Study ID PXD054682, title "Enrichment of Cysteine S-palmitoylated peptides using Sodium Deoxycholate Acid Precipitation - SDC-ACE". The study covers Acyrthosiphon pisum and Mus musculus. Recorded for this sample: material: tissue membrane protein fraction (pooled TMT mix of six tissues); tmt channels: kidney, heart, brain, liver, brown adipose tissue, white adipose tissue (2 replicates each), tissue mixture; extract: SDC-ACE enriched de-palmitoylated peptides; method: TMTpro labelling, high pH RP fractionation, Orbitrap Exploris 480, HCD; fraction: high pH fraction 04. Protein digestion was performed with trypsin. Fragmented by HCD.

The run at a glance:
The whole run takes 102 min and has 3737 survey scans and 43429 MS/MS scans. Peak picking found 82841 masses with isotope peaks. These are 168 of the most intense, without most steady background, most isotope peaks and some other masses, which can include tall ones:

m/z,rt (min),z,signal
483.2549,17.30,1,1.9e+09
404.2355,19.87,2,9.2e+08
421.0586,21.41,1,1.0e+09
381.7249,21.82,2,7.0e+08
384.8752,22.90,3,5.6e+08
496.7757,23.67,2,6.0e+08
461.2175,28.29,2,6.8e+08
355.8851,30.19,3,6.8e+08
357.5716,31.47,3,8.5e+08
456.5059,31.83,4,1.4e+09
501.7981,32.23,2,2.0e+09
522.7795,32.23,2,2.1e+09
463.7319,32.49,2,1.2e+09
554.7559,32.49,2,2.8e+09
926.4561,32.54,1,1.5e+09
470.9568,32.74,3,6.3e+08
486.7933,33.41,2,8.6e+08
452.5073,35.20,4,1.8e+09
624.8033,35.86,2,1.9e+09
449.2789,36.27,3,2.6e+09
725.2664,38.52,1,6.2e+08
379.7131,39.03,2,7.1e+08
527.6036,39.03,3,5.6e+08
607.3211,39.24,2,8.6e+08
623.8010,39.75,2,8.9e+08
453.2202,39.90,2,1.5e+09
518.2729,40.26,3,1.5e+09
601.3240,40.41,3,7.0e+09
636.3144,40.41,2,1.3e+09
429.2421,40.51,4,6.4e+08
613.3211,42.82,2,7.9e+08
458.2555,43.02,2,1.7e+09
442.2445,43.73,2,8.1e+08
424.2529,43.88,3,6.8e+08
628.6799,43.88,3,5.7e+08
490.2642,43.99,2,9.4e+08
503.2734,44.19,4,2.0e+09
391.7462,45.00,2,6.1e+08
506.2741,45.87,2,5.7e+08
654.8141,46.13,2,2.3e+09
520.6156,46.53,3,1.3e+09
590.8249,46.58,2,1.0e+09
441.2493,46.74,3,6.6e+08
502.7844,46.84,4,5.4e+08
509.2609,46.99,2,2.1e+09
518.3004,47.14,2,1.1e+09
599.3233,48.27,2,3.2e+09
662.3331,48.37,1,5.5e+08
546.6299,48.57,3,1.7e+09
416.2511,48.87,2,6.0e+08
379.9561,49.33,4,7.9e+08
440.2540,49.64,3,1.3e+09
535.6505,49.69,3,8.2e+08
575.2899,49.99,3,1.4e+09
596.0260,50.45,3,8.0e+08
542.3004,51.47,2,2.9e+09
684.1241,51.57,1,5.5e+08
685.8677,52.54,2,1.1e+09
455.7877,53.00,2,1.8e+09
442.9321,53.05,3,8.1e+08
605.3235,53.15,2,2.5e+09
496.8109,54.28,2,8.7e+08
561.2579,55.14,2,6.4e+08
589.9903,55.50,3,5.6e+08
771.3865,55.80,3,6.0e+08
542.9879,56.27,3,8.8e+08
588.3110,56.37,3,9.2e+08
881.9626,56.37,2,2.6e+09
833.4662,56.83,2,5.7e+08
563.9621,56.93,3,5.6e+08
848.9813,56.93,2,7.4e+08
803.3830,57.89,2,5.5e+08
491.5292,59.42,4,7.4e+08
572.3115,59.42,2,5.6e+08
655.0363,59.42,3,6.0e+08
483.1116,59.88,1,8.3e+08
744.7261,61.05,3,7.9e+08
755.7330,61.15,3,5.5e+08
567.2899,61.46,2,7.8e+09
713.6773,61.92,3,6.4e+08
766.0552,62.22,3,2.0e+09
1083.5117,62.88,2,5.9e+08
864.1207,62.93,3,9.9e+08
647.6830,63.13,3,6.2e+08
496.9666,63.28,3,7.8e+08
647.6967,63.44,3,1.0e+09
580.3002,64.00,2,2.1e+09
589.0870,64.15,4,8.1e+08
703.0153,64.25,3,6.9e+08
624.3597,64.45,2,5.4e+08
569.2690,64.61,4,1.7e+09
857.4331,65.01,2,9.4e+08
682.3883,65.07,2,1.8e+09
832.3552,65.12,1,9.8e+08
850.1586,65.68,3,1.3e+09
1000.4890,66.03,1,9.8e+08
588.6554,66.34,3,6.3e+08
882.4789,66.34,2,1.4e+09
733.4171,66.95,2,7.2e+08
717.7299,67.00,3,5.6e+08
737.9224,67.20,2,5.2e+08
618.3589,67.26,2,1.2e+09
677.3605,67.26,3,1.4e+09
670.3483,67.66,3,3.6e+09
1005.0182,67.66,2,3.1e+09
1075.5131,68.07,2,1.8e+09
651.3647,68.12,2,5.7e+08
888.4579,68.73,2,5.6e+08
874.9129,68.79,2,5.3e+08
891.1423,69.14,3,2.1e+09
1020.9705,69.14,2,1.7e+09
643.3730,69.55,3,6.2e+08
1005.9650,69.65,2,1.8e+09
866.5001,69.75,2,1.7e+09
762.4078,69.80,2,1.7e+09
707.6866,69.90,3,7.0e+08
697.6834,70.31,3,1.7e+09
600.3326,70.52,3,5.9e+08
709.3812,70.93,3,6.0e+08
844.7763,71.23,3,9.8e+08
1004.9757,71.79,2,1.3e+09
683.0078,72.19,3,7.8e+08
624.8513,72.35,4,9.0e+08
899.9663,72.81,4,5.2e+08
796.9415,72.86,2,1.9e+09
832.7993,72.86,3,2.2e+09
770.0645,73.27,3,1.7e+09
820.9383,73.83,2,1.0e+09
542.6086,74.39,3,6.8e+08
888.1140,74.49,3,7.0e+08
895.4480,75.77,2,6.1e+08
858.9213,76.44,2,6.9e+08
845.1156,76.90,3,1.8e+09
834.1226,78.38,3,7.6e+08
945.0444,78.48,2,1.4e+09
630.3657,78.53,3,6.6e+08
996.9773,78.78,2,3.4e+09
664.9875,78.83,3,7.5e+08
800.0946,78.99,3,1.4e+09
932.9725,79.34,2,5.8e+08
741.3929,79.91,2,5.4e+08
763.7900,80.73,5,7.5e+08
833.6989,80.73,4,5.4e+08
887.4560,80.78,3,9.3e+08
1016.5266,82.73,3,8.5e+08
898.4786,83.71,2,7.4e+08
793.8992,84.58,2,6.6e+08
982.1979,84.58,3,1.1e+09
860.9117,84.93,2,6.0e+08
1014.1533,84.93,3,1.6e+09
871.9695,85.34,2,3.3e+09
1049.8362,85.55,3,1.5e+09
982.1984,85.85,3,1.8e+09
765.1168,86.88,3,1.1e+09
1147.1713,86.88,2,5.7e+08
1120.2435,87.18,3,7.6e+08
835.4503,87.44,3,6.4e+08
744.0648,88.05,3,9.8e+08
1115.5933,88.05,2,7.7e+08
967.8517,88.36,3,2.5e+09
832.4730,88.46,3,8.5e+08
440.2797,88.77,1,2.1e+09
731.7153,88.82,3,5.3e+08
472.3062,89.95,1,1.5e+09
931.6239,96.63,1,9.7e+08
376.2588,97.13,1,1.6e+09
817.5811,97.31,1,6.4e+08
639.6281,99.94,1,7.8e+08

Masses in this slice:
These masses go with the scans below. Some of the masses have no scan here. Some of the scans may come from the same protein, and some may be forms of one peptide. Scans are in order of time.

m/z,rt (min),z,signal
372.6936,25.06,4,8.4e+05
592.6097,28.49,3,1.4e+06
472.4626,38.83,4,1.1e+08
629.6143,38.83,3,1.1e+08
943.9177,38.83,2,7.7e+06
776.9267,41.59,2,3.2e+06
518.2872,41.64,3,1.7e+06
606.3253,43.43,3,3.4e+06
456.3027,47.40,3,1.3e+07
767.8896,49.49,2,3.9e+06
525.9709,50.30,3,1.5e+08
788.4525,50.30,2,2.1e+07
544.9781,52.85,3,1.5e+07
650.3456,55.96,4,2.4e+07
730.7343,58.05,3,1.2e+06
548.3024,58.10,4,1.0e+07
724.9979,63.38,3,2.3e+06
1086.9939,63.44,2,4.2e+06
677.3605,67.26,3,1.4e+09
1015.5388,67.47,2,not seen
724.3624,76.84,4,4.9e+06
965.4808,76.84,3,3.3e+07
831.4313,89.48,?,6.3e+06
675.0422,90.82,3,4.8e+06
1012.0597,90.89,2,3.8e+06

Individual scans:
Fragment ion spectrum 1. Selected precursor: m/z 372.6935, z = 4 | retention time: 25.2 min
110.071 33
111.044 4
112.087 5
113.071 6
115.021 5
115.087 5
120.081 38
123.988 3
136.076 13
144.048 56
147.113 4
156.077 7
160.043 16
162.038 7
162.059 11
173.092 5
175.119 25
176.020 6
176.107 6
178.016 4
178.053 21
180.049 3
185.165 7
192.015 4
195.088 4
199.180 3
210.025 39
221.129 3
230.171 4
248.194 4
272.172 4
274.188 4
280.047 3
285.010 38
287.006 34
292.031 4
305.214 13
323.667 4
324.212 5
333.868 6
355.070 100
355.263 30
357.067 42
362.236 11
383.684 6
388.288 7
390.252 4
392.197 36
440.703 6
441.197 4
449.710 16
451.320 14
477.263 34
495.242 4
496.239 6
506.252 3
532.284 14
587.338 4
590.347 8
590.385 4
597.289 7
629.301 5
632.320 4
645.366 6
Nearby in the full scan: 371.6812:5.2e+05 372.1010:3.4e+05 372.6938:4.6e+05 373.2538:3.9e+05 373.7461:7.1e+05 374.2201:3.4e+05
Rank 1: (tmtpro)-GDIN(deam)HERGER, 0.99
From: Sodium/potassium-transporting ATPase subunit beta-1 (Atp1b1, P14094)
Ion assignments: 175.12 is y1, 323.67 is y5^2+, 392.20 is y6^2+, 449.71 is y7^2+, 506.25 is y8^2+, 362.24 is b1, 477.26 is b2, 590.35 is b3, 629.30 is y5-NH3, 383.68 is y6-NH3^2+, 440.70 is y7-H2O^2+, 441.20 is y7-NH3^2+, 110.07 is Imm-H, 112.09 is Imm-R-NH3, 305.21 is whole tag

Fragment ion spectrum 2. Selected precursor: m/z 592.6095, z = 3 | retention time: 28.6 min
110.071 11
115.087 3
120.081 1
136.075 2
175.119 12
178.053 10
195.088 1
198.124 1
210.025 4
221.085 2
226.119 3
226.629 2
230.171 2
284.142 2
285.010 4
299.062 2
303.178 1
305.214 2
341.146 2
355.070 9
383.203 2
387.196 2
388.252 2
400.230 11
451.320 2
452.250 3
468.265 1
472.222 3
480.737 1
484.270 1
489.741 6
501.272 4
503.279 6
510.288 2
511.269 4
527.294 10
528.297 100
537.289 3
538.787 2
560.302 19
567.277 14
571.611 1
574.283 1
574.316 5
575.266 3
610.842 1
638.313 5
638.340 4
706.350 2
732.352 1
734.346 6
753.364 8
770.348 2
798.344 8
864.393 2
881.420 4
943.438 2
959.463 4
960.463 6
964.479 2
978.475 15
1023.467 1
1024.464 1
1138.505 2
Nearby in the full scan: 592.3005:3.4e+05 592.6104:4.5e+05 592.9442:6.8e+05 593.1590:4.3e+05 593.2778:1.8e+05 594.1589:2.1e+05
Rank 1: (tmtpro)-M(ox)DAC(cam)PQDTHPQR, 0.99
From: Junctophilin-3 (Jph3, Q9ET77)
Ion assignments: 175.12 is y1, 303.18 is y2, 400.23 is y3, 537.29 is y4, 638.34 is y5, 753.36 is y6, 881.42 is y7, 978.48 is y8, 489.74 is y8^2+, 452.25 is b1, 567.28 is b2, 638.31 is b3, 798.34 is b4, 383.20 is y3-NH3, 864.39 is y7-NH3, 960.46 is y8-H2O, 480.74 is y8-H2O^2+, 503.28 is b2-CH4SO, 574.32 is b3-CH4SO, 734.35 is b4-CH4SO, 959.46 is b6-CH4SO, 770.35 is a4, 341.15 is internal-PQD, 110.07 is Imm-H, 305.21 is whole tag

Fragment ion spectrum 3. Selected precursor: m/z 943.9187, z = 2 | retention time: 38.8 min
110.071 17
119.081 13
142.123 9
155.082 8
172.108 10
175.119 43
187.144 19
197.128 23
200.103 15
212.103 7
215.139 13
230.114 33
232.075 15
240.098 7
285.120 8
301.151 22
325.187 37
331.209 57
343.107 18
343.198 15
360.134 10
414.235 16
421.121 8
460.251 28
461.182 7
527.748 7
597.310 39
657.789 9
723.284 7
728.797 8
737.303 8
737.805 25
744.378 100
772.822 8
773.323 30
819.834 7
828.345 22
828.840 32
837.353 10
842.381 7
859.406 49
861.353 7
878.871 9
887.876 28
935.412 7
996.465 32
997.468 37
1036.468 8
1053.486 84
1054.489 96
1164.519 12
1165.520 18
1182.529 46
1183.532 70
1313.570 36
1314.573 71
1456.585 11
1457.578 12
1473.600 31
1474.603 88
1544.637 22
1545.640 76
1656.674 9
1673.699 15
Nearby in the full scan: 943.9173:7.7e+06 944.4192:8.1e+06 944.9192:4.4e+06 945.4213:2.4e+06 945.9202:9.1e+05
Rank 1: ITQAC(cam)MEGHDFHEGVR, 0.99
From: 3-hydroxyisobutyryl-CoA hydrolase, mitochondrial (Hibch, Q8QZS1)
Ion assignments: 175.12 is y1, 331.21 is y3, 460.25 is y4, 597.31 is y5, 744.38 is y6, 859.41 is y7, 996.47 is y8, 1053.49 is y9, 1182.53 is y10, 1313.57 is y11, 1473.60 is y12, 737.30 is y12^2+, 1544.64 is y13, 772.82 is y13^2+, 215.14 is b2, 343.20 is b3, 414.24 is b4, 842.38 is y7-NH3, 1036.47 is y9-NH3, 1164.52 is y10-H2O, 1456.59 is y12-NH3, 728.80 is y12-NH3^2+, 828.35 is y14-NH3^2+, 197.13 is b2-H2O, 325.19 is b3-H2O, 187.14 is a2, 935.41 is prec-NH3^2+, 172.11 is internal-QA-CO, 200.10 is internal-QA, 212.10 is internal-TQ-H2O, 230.11 is internal-TQ, 232.08 is internal-AC(cam), 301.15 is internal-TQA, 360.13 is internal-QAC(cam), 421.12 is internal-C(cam)ME, 461.18 is internal-TQAC(cam), 110.07 is Imm-H, 828.84 is y14-NH3^2+ isotope, 997.47 is y8 isotope, 1054.49 is y9 isotope, 1457.58 is y12-NH3 isotope

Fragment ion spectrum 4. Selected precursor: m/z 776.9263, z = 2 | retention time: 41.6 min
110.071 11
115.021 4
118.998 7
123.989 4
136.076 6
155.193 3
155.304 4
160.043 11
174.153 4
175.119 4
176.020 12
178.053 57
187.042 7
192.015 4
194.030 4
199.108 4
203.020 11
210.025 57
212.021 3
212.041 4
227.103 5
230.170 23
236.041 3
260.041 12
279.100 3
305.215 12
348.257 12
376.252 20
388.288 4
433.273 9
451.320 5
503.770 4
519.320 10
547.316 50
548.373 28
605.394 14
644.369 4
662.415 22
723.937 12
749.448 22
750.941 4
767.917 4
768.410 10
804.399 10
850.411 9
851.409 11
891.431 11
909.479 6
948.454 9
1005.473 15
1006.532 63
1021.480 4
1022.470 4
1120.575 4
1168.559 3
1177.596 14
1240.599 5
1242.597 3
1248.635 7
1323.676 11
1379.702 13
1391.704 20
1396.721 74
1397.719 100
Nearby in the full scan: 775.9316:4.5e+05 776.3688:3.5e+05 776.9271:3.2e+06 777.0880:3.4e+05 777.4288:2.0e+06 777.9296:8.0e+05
Rank 1: (tmtpro)-AGNPC(cam)SGGPK(tmtpro), 0.99
From: Junctophilin-3 (Jph3, Q9ET77)
Ion assignments: 451.32 is y1, 548.37 is y2, 605.39 is y3, 662.42 is y4, 749.45 is y5, 909.48 is y6, 1006.53 is y7, 503.77 is y7^2+, 1120.58 is y8, 1177.60 is y9, 376.25 is b1, 433.27 is b2, 547.32 is b3, 644.37 is b4, 804.40 is b5, 891.43 is b6, 948.45 is b7, 1005.47 is b8, 348.26 is a1, 519.32 is a3, 767.92 is prec-H2O^2+, 768.41 is prec-NH3^2+, 305.22 is whole tag

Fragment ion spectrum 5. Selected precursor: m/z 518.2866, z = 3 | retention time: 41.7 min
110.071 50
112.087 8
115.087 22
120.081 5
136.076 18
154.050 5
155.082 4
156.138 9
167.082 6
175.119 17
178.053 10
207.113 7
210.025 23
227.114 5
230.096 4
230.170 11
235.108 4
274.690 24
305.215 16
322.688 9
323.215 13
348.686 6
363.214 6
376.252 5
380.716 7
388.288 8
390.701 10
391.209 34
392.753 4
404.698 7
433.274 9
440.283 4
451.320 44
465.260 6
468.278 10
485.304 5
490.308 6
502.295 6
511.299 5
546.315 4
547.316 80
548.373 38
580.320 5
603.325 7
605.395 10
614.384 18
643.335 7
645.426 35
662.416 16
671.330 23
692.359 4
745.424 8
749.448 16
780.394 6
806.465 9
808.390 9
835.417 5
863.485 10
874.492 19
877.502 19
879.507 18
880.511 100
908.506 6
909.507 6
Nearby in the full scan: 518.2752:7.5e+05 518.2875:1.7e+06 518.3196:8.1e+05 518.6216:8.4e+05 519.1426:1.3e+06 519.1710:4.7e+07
Same neutral mass as scan 4, at another charge and at about the same time. Shared peaks include scan 4's b1, b2, b3, y1, y2, y3, y4 and y5.
Rank 1: (tmtpro)-AGNPC(cam)SGGPK(tmtpro), 0.99
From: Junctophilin-3 (Jph3, Q9ET77)
Ion assignments: 451.32 is y1, 548.37 is y2, 274.69 is y2^2+, 605.40 is y3, 662.42 is y4, 749.45 is y5, 376.25 is b1, 433.27 is b2, 547.32 is b3, 305.22 is whole tag

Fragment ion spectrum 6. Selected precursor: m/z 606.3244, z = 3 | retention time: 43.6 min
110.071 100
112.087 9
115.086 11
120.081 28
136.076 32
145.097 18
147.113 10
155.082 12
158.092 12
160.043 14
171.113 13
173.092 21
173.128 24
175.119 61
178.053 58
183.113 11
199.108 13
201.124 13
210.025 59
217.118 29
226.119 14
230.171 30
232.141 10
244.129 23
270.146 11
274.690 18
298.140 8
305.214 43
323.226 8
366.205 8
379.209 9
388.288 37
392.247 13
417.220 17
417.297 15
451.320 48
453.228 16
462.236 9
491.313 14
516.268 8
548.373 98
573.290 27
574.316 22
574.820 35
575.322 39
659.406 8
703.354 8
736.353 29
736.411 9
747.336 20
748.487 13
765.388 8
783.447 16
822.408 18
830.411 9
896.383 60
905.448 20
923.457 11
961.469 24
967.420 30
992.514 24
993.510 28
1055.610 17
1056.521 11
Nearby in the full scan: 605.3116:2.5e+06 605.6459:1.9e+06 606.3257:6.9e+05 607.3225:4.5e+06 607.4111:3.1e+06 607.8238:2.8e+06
Rank 1: (tmtpro)-SVNC(cam)GTM(ox)AQPK(tmtpro), 0.99
From: Septin-7 (Septin7, O55131)
Ion assignments: 451.32 is y1, 548.37 is y2, 274.69 is y2^2+, 392.25 is b1, 491.31 is b2, 765.39 is b4, 822.41 is b5, 923.46 is b6, 659.41 is y3-NH3, 905.45 is b6-H2O, 305.21 is whole tag

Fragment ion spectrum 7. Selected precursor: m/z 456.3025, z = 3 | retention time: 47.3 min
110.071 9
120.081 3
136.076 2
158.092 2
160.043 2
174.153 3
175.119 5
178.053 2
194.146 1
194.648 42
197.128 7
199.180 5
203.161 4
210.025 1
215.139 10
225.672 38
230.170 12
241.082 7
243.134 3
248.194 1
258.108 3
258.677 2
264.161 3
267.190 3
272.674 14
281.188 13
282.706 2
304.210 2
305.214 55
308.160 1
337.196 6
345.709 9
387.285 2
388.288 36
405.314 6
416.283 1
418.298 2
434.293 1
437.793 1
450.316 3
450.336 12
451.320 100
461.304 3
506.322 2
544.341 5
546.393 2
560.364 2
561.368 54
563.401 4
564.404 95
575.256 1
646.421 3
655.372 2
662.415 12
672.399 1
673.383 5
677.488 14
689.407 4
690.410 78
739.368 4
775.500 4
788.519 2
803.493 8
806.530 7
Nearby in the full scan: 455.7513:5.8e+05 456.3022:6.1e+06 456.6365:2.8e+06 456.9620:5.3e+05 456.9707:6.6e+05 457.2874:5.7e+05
Rank 1: (tmtpro)-IGQSLLK(tmtpro), 0.50 or AEGK(tmtpro)IIK(tmtpro), 0.10
Another sequence also explains some of the peaks.
Ion assignments (top candidate): 451.32 is y1, 564.40 is y2, 282.71 is y2^2+, 677.49 is y3, 418.30 is b1, 690.41 is b4, 803.49 is b5, 434.29 is y1-NH3, 546.39 is y2-H2O, 672.40 is b4-H2O, 673.38 is b4-NH3, 662.42 is a4, 775.50 is a5, 305.21 is whole tag

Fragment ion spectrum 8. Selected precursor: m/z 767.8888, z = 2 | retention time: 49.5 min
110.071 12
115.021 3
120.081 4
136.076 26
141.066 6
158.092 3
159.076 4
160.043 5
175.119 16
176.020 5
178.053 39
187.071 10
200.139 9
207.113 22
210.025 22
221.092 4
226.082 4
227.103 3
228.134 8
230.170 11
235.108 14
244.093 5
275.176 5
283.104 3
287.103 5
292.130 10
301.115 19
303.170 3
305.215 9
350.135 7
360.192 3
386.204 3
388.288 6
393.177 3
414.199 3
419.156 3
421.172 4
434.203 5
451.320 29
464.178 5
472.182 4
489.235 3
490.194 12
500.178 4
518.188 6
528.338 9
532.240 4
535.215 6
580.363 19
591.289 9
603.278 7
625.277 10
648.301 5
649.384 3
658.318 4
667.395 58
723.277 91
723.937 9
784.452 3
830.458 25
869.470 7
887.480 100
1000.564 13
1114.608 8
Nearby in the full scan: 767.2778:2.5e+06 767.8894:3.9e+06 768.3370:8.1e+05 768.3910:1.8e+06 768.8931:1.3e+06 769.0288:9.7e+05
Rank 1: AYGENIGYSEK(tmtpro), 0.99
From: Sodium/potassium-transporting ATPase subunit beta-1 (Atp1b1, P14094)
Ion assignments: 451.32 is y1, 580.36 is y2, 667.40 is y3, 830.46 is y4, 887.48 is y5, 1000.56 is y6, 1114.61 is y7, 235.11 is b2, 292.13 is b3, 421.17 is b4, 535.22 is b5, 648.30 is b6, 649.38 is y3-H2O, 869.47 is y5-H2O, 518.19 is b5-NH3, 207.11 is a2, 393.18 is a4, 159.08 is internal-GE-CO, 187.07 is internal-GE, 200.14 is internal-NI-CO, 221.09 is internal-YG, 226.08 is internal-EN-H2O, 228.13 is internal-NI, 244.09 is internal-EN, 283.10 is internal-GEN-H2O, 301.12 is internal-GEN, 350.14 is internal-YGE, 414.20 is internal-GENI, 464.18 is internal-YGEN, 136.08 is Imm-Y, 305.22 is whole tag

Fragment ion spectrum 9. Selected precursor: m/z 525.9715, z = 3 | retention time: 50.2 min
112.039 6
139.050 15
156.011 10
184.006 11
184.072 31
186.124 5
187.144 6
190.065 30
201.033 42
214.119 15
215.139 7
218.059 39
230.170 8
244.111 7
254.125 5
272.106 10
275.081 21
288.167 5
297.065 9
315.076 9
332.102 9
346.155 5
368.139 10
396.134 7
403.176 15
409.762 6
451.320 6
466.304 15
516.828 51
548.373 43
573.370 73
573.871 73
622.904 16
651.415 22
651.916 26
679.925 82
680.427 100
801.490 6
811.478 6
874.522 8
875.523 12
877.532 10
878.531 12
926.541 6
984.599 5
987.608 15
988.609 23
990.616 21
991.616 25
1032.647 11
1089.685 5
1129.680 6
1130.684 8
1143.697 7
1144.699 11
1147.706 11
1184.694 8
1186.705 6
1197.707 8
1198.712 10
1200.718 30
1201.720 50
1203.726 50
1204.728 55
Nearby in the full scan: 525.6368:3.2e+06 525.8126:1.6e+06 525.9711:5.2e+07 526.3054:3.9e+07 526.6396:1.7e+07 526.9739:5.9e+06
Rank 1: GC(cam)GGVITLNRPK(tmtpro), 0.99
From: 3-hydroxyisobutyryl-CoA hydrolase, mitochondrial (Hibch, Q8QZS1)
Ion assignments: 451.32 is y1, 548.37 is y2, 409.76 is y4^2+, 466.30 is y5^2+, 1032.65 is y6, 516.83 is y6^2+, 573.37 is y7^2+, 622.90 is y8^2+, 651.42 is y9^2+, 679.93 is y10^2+, 218.06 is b2, 275.08 is b3, 332.10 is b4, 801.49 is y4-NH3, 190.07 is a2, 214.12 is internal-GGV, 573.87 is y7^2+ isotope, 651.92 is y9^2+ isotope, 680.43 is y10^2+ isotope

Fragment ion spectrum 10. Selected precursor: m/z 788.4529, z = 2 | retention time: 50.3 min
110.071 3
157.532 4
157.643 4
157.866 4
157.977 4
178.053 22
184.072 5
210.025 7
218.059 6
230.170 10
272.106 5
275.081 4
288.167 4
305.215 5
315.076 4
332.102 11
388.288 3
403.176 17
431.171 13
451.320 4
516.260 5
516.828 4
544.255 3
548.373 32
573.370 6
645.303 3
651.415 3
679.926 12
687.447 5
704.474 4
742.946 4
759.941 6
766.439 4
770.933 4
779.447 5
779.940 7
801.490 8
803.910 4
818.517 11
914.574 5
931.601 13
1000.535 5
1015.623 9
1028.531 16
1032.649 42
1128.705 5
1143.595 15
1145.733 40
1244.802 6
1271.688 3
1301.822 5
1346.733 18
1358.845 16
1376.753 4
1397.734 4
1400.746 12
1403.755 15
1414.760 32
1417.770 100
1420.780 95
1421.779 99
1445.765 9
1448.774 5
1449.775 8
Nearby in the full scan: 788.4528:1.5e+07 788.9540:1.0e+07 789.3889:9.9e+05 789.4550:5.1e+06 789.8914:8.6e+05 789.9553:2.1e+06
Same neutral mass as scan 9, in a different charge state and at about the same time. The peaks in common include scan 9's b4, y1, y2, y6, y6^2+, y7^2+, y9^2+ and y10^2+.
Rank 1: GC(cam)GGVITLNRPK(tmtpro), 0.99
From: 3-hydroxyisobutyryl-CoA hydrolase, mitochondrial (Hibch, Q8QZS1)
Ion assignments: 451.32 is y1, 548.37 is y2, 704.47 is y3, 818.52 is y4, 931.60 is y5, 1032.65 is y6, 516.83 is y6^2+, 1145.73 is y7, 573.37 is y7^2+, 1244.80 is y8, 1301.82 is y9, 651.42 is y9^2+, 1358.85 is y10, 679.93 is y10^2+, 759.94 is y11^2+, 218.06 is b2, 275.08 is b3, 332.10 is b4, 431.17 is b5, 544.26 is b6, 645.30 is b7, 1028.53 is b10, 687.45 is y3-NH3, 801.49 is y4-NH3, 914.57 is y5-NH3, 1015.62 is y6-NH3, 1128.71 is y7-NH3, 403.18 is a5, 516.26 is a6, 1000.54 is a10, 779.45 is prec-H2O^2+, 779.94 is prec-NH3^2+, 305.22 is whole tag

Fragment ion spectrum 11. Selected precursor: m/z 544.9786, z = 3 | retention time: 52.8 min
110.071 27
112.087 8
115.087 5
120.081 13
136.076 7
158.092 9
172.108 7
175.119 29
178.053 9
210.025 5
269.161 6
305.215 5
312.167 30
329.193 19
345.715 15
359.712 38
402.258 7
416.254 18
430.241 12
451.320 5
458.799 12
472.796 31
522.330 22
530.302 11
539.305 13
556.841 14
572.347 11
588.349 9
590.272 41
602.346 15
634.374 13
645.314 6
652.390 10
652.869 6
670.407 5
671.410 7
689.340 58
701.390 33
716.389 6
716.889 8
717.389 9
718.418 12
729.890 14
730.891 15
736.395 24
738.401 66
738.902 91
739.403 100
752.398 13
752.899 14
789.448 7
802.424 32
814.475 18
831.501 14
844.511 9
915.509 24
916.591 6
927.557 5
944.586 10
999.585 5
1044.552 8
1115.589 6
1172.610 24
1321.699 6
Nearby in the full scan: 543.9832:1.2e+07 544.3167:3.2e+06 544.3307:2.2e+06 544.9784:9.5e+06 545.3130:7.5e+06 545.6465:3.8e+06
Rank 1: (tmtpro)-RGAEIIVC(cam)TPGR, 0.99
From: Probable ATP-dependent RNA helicase DDX46 (Ddx46, Q569Z5)
Ion assignments: 175.12 is y1, 329.19 is y3, 430.24 is y4, 590.27 is y5, 689.34 is y6, 802.42 is y7, 915.51 is y8, 1044.55 is y9, 1115.59 is y10, 1172.61 is y11, 718.42 is b4, 359.71 is b4^2+, 831.50 is b5, 416.25 is b5^2+, 944.59 is b6, 472.80 is b6^2+, 522.33 is b7^2+, 602.35 is b8^2+, 652.87 is b9^2+, 701.39 is b10^2+, 158.09 is y1-NH3, 312.17 is y3-NH3, 572.35 is b3-NH3, 814.48 is b5-NH3, 927.56 is b6-NH3, 916.59 is a6, 539.31 is prec-NH3^3+, 112.09 is Imm-R-NH3, 305.22 is whole tag
Probably mixed in: (tmtpro)-ISEPLHIHQVR, 3+, precursor 544.99. Ions: 634.37 is b3, 652.39 is y5, 789.45 is y6, 844.51 is b5, 999.59 is y8

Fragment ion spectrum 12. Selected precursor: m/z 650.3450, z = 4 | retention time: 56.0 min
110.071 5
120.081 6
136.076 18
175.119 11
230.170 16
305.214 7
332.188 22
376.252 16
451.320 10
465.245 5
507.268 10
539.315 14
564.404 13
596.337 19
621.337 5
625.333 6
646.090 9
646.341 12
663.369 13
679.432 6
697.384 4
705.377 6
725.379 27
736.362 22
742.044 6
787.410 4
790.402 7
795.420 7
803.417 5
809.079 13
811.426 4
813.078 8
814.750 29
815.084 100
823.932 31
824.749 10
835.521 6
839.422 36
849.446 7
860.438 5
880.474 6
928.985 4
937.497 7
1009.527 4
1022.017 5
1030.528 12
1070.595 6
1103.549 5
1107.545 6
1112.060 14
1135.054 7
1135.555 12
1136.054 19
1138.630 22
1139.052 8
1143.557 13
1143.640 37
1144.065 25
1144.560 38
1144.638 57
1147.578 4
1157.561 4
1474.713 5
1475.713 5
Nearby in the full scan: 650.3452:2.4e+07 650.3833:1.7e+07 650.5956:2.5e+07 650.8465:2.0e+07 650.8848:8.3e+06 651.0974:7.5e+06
Rank 1: (tmtpro)-AYGENIGYSEK(tmtpro)DRFQGR, 0.99
From: Sodium/potassium-transporting ATPase subunit beta-1 (Atp1b1, P14094)
Ion assignments: 175.12 is y1, 507.27 is y4, 663.37 is y5, 332.19 is y5^2+, 795.42 is y10^2+, 823.93 is y11^2+, 880.47 is y12^2+, 937.50 is y13^2+, 625.33 is y13^3+, 1030.53 is y15^2+, 1112.06 is y16^2+, 376.25 is b1, 539.32 is b2, 596.34 is b3, 725.38 is b4, 839.42 is b5, 1009.53 is b7, 646.34 is y5-NH3, 705.38 is y9-NH3^2+, 928.99 is y13-NH3^2+, 1022.02 is y15-NH3^2+, 1103.55 is y16-NH3^2+, 697.38 is a4, 811.43 is a5, 646.09 is prec-NH3^4+, 120.08 is Imm-F, 136.08 is Imm-Y, 305.21 is whole tag

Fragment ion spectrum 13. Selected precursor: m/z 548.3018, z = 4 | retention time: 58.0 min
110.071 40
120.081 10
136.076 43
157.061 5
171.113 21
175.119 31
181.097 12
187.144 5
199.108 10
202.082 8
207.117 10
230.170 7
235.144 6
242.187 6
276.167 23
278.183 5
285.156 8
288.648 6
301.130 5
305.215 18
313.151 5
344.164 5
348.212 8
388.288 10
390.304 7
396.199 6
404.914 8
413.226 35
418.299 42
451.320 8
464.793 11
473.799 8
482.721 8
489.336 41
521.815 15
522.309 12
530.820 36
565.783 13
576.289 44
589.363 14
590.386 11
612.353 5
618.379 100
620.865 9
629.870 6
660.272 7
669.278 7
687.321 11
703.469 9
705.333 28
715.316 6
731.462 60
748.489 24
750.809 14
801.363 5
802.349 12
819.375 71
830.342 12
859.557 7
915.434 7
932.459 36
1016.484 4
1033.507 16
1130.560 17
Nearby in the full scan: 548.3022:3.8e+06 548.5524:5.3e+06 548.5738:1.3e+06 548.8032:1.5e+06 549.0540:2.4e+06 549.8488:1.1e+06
Rank 1: LAELK(tmtpro)SNPTLNEYHTR, 0.99
From: Apolipoprotein A-I (Apoa1, Q00623)
Ion assignments: 175.12 is y1, 276.17 is y2, 413.23 is y3, 207.12 is y3^2+, 576.29 is y4, 288.65 is y4^2+, 705.33 is y5, 819.38 is y6, 932.46 is y7, 1033.51 is y8, 1130.56 is y9, 565.78 is y9^2+, 859.56 is b5, 473.80 is b6^2+, 530.82 is b7^2+, 629.87 is b9^2+, 396.20 is y3-NH3, 687.32 is y5-H2O, 344.16 is y5-H2O^2+, 801.36 is y6-H2O, 802.35 is y6-NH3, 915.43 is y7-NH3, 1016.48 is y8-NH3, 464.79 is b6-H2O^2+, 521.82 is b7-H2O^2+, 522.31 is b7-NH3^2+, 620.87 is b9-H2O^2+, 171.11 is internal-PT-CO, 181.10 is internal-PT-H2O, 199.11 is internal-PT, 202.08 is internal-SN, 301.13 is internal-YH, 313.15 is internal-NPT, 110.07 is Imm-H, 136.08 is Imm-Y, 305.22 is whole tag

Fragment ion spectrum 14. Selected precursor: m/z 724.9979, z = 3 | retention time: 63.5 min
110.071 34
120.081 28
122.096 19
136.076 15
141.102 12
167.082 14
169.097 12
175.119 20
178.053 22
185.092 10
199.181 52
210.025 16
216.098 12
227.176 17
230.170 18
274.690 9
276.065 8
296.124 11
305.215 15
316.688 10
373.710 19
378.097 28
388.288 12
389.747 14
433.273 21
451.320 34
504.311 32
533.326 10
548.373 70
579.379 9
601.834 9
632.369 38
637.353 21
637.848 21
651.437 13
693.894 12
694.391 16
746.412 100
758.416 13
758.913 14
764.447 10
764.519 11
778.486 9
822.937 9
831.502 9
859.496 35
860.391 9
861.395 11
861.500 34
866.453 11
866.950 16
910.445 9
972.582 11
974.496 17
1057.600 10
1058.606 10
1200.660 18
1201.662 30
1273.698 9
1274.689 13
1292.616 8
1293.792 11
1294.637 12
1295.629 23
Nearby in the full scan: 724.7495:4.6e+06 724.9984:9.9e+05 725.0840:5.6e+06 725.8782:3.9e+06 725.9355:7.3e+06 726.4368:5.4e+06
Rank 1: DDM(ox)IFEDC(cam)GNVPSEPK(tmtpro), 0.75
From: Sodium/potassium-transporting ATPase subunit beta-1 (Atp1b1, P14094), if the peptide is right
Ion assignments: 451.32 is y1, 548.37 is y2, 274.69 is y2^2+, 764.45 is y4, 861.50 is y5, 378.10 is b3, 120.08 is Imm-F, 305.22 is whole tag

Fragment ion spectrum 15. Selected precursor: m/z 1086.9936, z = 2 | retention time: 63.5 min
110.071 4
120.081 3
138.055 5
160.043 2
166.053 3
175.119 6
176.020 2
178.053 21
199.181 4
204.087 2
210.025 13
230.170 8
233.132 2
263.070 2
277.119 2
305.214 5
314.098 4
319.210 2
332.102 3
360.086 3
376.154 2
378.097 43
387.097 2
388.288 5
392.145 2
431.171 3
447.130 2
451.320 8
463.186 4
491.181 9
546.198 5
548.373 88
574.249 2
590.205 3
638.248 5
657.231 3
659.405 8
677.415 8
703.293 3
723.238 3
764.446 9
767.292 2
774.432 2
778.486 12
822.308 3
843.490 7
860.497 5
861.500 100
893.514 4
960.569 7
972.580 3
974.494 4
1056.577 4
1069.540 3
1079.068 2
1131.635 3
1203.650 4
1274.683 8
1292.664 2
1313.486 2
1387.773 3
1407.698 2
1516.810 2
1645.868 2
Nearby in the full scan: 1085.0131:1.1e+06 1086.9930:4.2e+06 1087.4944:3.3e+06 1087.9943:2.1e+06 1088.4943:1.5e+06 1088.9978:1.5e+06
Rank 1: DDM(ox)IFEDC(cam)GNVPSEPK(tmtpro), 0.99
From: Sodium/potassium-transporting ATPase subunit beta-1 (Atp1b1, P14094)
Ion assignments: 451.32 is y1, 548.37 is y2, 677.42 is y3, 764.45 is y4, 861.50 is y5, 960.57 is y6, 1131.64 is y8, 378.10 is b3, 491.18 is b4, 638.25 is b5, 767.29 is b6, 659.41 is y3-H2O, 843.49 is y5-H2O, 314.10 is b3-CH4SO, 360.09 is b3-H2O, 574.25 is b5-CH4SO, 703.29 is b6-CH4SO, 463.19 is a4, 263.07 is internal-DM(ox), 277.12 is internal-FE, 332.10 is internal-C(cam)GN, 376.15 is internal-DM(ox)I, 392.15 is internal-FED, 431.17 is internal-C(cam)GNV, 447.13 is internal-DC(cam)GN, 120.08 is Imm-F, 305.21 is whole tag

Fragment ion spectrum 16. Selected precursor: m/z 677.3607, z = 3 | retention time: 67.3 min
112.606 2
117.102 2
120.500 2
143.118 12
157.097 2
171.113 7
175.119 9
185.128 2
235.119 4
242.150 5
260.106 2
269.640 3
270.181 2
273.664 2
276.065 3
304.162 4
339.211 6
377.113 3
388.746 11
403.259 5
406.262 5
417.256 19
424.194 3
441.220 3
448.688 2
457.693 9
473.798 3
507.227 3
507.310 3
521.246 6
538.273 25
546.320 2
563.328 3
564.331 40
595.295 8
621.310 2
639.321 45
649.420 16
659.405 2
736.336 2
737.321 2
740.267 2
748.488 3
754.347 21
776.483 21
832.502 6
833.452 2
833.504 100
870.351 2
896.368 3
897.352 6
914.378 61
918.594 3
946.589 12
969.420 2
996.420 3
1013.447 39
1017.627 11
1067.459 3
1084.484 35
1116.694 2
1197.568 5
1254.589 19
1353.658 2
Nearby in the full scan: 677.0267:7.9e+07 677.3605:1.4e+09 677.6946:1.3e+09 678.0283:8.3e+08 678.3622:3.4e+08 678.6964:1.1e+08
Rank 1: (tmtpro)-TTGLVGLAVC(cam)DTPHER, 0.99
From: NADH dehydrogenase [ubiquinone] 1 alpha subcomplex subunit 5 (Ndufa5, Q9CPP6)
Ion assignments: 175.12 is y1, 304.16 is y2, 441.22 is y3, 538.27 is y4, 269.64 is y4^2+, 639.32 is y5, 754.35 is y6, 914.38 is y7, 457.69 is y7^2+, 1013.45 is y8, 507.23 is y8^2+, 1084.48 is y9, 1197.57 is y10, 1254.59 is y11, 1353.66 is y12, 406.26 is b1, 507.31 is b2, 564.33 is b3, 776.48 is b5, 833.50 is b6, 946.59 is b7, 1017.63 is b8, 1116.69 is b9, 424.19 is y3-NH3, 521.25 is y4-NH3, 621.31 is y5-H2O, 736.34 is y6-H2O, 737.32 is y6-NH3, 896.37 is y7-H2O, 897.35 is y7-NH3, 448.69 is y7-H2O^2+, 996.42 is y8-NH3, 1067.46 is y9-NH3, 546.32 is b3-H2O, 659.41 is b4-H2O, 748.49 is a5, 918.59 is a7, 143.12 is internal-GL-CO, 157.10 is internal-VG, 171.11 is internal-GL, 185.13 is internal-LA, 235.12 is internal-PH, 242.15 is internal-GLA, 260.11 is internal-VC(cam), 270.18 is internal-GLV, 276.07 is internal-C(cam)D, 377.11 is internal-C(cam)DT

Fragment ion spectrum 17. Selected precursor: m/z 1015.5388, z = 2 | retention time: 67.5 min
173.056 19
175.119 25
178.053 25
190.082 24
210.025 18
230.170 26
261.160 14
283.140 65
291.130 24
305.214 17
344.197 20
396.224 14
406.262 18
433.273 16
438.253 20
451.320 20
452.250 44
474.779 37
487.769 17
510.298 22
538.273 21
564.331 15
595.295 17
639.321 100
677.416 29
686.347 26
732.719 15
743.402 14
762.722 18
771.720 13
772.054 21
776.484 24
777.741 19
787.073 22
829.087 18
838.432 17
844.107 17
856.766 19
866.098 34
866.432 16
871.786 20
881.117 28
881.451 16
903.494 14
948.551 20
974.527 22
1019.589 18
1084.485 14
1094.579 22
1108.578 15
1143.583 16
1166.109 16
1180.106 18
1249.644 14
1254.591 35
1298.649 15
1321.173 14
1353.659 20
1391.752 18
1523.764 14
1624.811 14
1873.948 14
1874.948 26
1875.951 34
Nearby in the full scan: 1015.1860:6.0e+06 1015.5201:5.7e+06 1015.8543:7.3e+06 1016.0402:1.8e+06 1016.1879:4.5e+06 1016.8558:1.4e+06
Same neutral mass as scan 16, at another charge and at about the same time. The peaks in common include scan 16's b3, b5, y1, y4, y5, y9, y11 and y12.
Rank 1: (tmtpro)-TTGLVGLAVC(cam)DTPHER, 0.99
From: NADH dehydrogenase [ubiquinone] 1 alpha subcomplex subunit 5 (Ndufa5, Q9CPP6)
Ion assignments: 175.12 is y1, 538.27 is y4, 639.32 is y5, 1084.49 is y9, 1254.59 is y11, 1353.66 is y12, 1523.76 is y14, 1624.81 is y15, 406.26 is b1, 564.33 is b3, 677.42 is b4, 776.48 is b5, 1391.75 is b11, 305.21 is whole tag

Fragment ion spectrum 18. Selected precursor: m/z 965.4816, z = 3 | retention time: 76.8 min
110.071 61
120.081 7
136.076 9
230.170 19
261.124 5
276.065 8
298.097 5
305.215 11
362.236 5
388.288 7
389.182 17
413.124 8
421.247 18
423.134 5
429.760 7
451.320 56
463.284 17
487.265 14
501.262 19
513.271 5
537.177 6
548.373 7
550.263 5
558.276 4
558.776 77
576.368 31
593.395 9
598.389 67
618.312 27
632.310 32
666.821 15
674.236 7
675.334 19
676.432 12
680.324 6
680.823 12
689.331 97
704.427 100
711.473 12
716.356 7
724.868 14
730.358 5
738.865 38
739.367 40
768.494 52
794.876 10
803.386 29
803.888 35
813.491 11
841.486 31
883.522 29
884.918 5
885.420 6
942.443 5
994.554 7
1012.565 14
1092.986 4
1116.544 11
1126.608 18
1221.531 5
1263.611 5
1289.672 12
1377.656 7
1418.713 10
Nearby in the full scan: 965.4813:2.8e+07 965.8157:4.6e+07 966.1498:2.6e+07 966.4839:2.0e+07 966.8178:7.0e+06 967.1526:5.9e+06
Rank 1: (tmtpro)-GTLQHC(cam)DFNVEYNEDGLFK(tmtpro), 0.99
From: Apolipoprotein B-100 (Apob, E9Q414)
Ion assignments: 451.32 is y1, 598.39 is y2, 711.47 is y3, 768.49 is y4, 883.52 is y5, 1012.57 is y6, 1126.61 is y7, 1289.67 is y8, 1418.71 is y9, 362.24 is b1, 463.28 is b2, 576.37 is b3, 704.43 is b4, 841.49 is b5, 421.25 is b5^2+, 501.26 is b6^2+, 1116.54 is b7, 558.78 is b7^2+, 1263.61 is b8, 632.31 is b8^2+, 1377.66 is b9, 689.33 is b9^2+, 738.87 is b10^2+, 803.39 is b11^2+, 884.92 is b12^2+, 994.55 is y6-H2O, 550.26 is b7-NH3^2+, 680.32 is b9-H2O^2+, 680.82 is b9-NH3^2+, 730.36 is b10-NH3^2+, 794.88 is b11-NH3^2+, 548.37 is a3, 676.43 is a4, 813.49 is a5, 276.07 is internal-C(cam)D, 298.10 is internal-HC(cam), 413.12 is internal-HC(cam)D, 423.13 is internal-C(cam)DF, 537.18 is internal-C(cam)DFN, 110.07 is Imm-H, 120.08 is Imm-F, 136.08 is Imm-Y, 305.22 is whole tag, 739.37 is b10^2+ isotope, 803.89 is b11^2+ isotope, 885.42 is b12^2+ isotope

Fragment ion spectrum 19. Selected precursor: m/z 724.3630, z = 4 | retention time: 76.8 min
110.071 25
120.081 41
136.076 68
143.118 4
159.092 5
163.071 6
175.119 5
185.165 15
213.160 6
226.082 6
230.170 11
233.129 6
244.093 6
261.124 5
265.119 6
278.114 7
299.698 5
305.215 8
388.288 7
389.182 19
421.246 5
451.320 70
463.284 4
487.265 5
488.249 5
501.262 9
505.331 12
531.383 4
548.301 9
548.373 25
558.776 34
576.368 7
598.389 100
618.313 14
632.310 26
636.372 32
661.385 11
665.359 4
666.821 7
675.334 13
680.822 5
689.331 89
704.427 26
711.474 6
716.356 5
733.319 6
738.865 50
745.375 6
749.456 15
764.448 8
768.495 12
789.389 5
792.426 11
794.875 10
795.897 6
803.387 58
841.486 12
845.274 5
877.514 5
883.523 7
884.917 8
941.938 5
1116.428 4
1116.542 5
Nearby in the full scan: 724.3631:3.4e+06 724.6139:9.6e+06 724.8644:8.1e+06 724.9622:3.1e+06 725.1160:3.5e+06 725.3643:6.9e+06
Same neutral mass as scan 18, at another charge and at about the same time. Shared peaks include scan 18's b10^2+, b11^2+, b12^2+, y1, y2, y3, y4 and y5.
Rank 1: (tmtpro)-GTLQHC(cam)DFNVEYNEDGLFK(tmtpro), 0.99
From: Apolipoprotein B-100 (Apob, E9Q414)
Ion assignments: 451.32 is y1, 598.39 is y2, 299.70 is y2^2+, 711.47 is y3, 768.50 is y4, 883.52 is y5, 463.28 is b2, 576.37 is b3, 704.43 is b4, 841.49 is b5, 421.25 is b5^2+, 501.26 is b6^2+, 1116.54 is b7, 558.78 is b7^2+, 632.31 is b8^2+, 689.33 is b9^2+, 738.87 is b10^2+, 803.39 is b11^2+, 884.92 is b12^2+, 941.94 is b13^2+, 680.82 is b9-NH3^2+, 794.88 is b11-NH3^2+, 548.37 is a3, 226.08 is internal-NE-H2O, 244.09 is internal-NE, 278.11 is internal-YN, 110.07 is Imm-H, 120.08 is Imm-F, 136.08 is Imm-Y, 305.22 is whole tag

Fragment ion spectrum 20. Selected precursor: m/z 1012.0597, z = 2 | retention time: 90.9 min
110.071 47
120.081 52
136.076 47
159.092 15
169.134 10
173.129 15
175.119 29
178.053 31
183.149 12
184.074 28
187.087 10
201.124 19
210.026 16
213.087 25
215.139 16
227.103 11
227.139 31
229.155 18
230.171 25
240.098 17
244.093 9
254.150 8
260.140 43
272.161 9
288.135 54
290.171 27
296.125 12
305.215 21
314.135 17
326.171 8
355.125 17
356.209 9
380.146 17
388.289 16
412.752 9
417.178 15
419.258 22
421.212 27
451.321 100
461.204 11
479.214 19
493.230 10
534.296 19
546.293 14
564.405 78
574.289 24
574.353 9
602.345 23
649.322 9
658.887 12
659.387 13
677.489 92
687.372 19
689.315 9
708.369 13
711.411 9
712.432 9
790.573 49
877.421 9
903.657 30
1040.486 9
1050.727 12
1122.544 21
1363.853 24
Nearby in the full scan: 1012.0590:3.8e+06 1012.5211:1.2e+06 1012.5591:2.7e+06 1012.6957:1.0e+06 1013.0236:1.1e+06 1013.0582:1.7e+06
Rank 1: TWEQDPDTFLIIIK(tmtpro), 0.99
From: 3-hydroxyisobutyryl-CoA hydrolase, mitochondrial (Hibch, Q8QZS1)
Ion assignments: 451.32 is y1, 564.41 is y2, 677.49 is y3, 790.57 is y4, 903.66 is y5, 1050.73 is y6, 1363.85 is y9, 288.14 is b2, 417.18 is b3, 260.14 is a2, 296.13 is internal-PDT-H2O, 314.14 is internal-PDT, 461.20 is internal-PDTF, 574.29 is internal-PDTFL, 687.37 is internal-PDTFLI, 120.08 is Imm-F, 159.09 is Imm-W, 305.22 is whole tag

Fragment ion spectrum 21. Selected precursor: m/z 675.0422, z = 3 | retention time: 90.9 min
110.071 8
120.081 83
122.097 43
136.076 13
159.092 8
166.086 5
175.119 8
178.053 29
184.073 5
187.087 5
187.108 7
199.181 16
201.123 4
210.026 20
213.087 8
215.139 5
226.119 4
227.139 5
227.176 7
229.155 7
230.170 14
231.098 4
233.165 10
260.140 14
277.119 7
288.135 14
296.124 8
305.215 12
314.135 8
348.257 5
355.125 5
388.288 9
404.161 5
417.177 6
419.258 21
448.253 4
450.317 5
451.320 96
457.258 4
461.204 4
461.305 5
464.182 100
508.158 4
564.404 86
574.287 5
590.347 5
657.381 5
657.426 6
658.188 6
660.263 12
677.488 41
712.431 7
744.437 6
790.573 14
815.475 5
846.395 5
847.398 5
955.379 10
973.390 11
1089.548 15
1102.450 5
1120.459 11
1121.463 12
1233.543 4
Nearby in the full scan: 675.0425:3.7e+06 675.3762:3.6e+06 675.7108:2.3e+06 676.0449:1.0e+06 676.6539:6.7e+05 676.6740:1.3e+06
The same neutral mass as scan 20, at another charge and at about the same time. Shared peaks include scan 20's b2, b3, y1, y2, y3 and y4.
Rank 1: TWEQDPDTFLIIIK(tmtpro), 0.99
From: 3-hydroxyisobutyryl-CoA hydrolase, mitochondrial (Hibch, Q8QZS1)
Ion assignments: 451.32 is y1, 564.40 is y2, 677.49 is y3, 790.57 is y4, 288.14 is b2, 417.18 is b3, 660.26 is b5, 973.39 is b8, 1120.46 is b9, 1233.54 is b10, 955.38 is b8-H2O, 1102.45 is b9-H2O, 260.14 is a2, 199.18 is internal-LI-CO, 213.09 is internal-DP, 227.18 is internal-LI, 296.12 is internal-PDT-H2O, 314.14 is internal-PDT, 461.20 is internal-PDTF, 574.29 is internal-PDTFL, 120.08 is Imm-F, 159.09 is Imm-W, 305.22 is whole tag, 1121.46 is b9 isotope

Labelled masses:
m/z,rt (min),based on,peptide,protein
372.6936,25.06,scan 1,(tmtpro)-GDIN(deam)HERGER,Atp1b1
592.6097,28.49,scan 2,(tmtpro)-M(ox)DAC(cam)PQDTHPQR,Jph3
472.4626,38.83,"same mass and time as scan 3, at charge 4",ITQAC(cam)MEGHDFHEGVR,Hibch
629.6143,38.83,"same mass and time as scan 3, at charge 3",ITQAC(cam)MEGHDFHEGVR,Hibch
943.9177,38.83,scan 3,ITQAC(cam)MEGHDFHEGVR,Hibch
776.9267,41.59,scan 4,(tmtpro)-AGNPC(cam)SGGPK(tmtpro),Jph3
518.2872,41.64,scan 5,(tmtpro)-AGNPC(cam)SGGPK(tmtpro),Jph3
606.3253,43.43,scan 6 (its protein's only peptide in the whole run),(tmtpro)-SVNC(cam)GTM(ox)AQPK(tmtpro),Septin7 (rests on one peptide)
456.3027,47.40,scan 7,(tmtpro)-IGQSLLK(tmtpro) (uncertain),-
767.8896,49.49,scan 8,AYGENIGYSEK(tmtpro),Atp1b1
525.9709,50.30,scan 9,GC(cam)GGVITLNRPK(tmtpro),Hibch
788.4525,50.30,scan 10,GC(cam)GGVITLNRPK(tmtpro),Hibch
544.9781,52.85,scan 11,(tmtpro)-RGAEIIVC(cam)TPGR,Ddx46
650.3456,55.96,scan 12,(tmtpro)-AYGENIGYSEK(tmtpro)DRFQGR,Atp1b1
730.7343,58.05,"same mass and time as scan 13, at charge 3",LAELK(tmtpro)SNPTLNEYHTR,Apoa1
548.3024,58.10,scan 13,LAELK(tmtpro)SNPTLNEYHTR,Apoa1
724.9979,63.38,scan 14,DDM(ox)IFEDC(cam)GNVPSEPK(tmtpro) (uncertain),"Atp1b1, if the peptide is right"
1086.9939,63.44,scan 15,DDM(ox)IFEDC(cam)GNVPSEPK(tmtpro),Atp1b1
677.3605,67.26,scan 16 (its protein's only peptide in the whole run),(tmtpro)-TTGLVGLAVC(cam)DTPHER,Ndufa5 (rests on one peptide)
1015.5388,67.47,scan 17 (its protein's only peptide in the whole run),(tmtpro)-TTGLVGLAVC(cam)DTPHER,Ndufa5 (rests on one peptide)
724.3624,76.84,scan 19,(tmtpro)-GTLQHC(cam)DFNVEYNEDGLFK(tmtpro),Apob
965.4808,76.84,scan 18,(tmtpro)-GTLQHC(cam)DFNVEYNEDGLFK(tmtpro),Apob
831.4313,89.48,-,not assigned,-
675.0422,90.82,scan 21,TWEQDPDTFLIIIK(tmtpro),Hibch
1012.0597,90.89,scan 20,TWEQDPDTFLIIIK(tmtpro),Hibch

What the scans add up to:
- Scans 1, 8, 12 and 15: 4 peptides of Sodium/potassium-transporting ATPase subunit beta-1 (Atp1b1, P14094). These scans cover residues 119-134, 137-146 and 279-295 of its 304 residues. Scan 14 may belong here too.
- Scans 2, 4 and 5: 2 peptides of Junctophilin-3 (Jph3, Q9ET77). These scans cover residues 590-599 and 621-632 of its 744 residues.
- Scans 3, 9, 10, 20 and 21: 3 peptides of 3-hydroxyisobutyryl-CoA hydrolase, mitochondrial (Hibch, Q8QZS1). These scans cover residues 43-54, 73-86 and 331-346 of its 385 residues.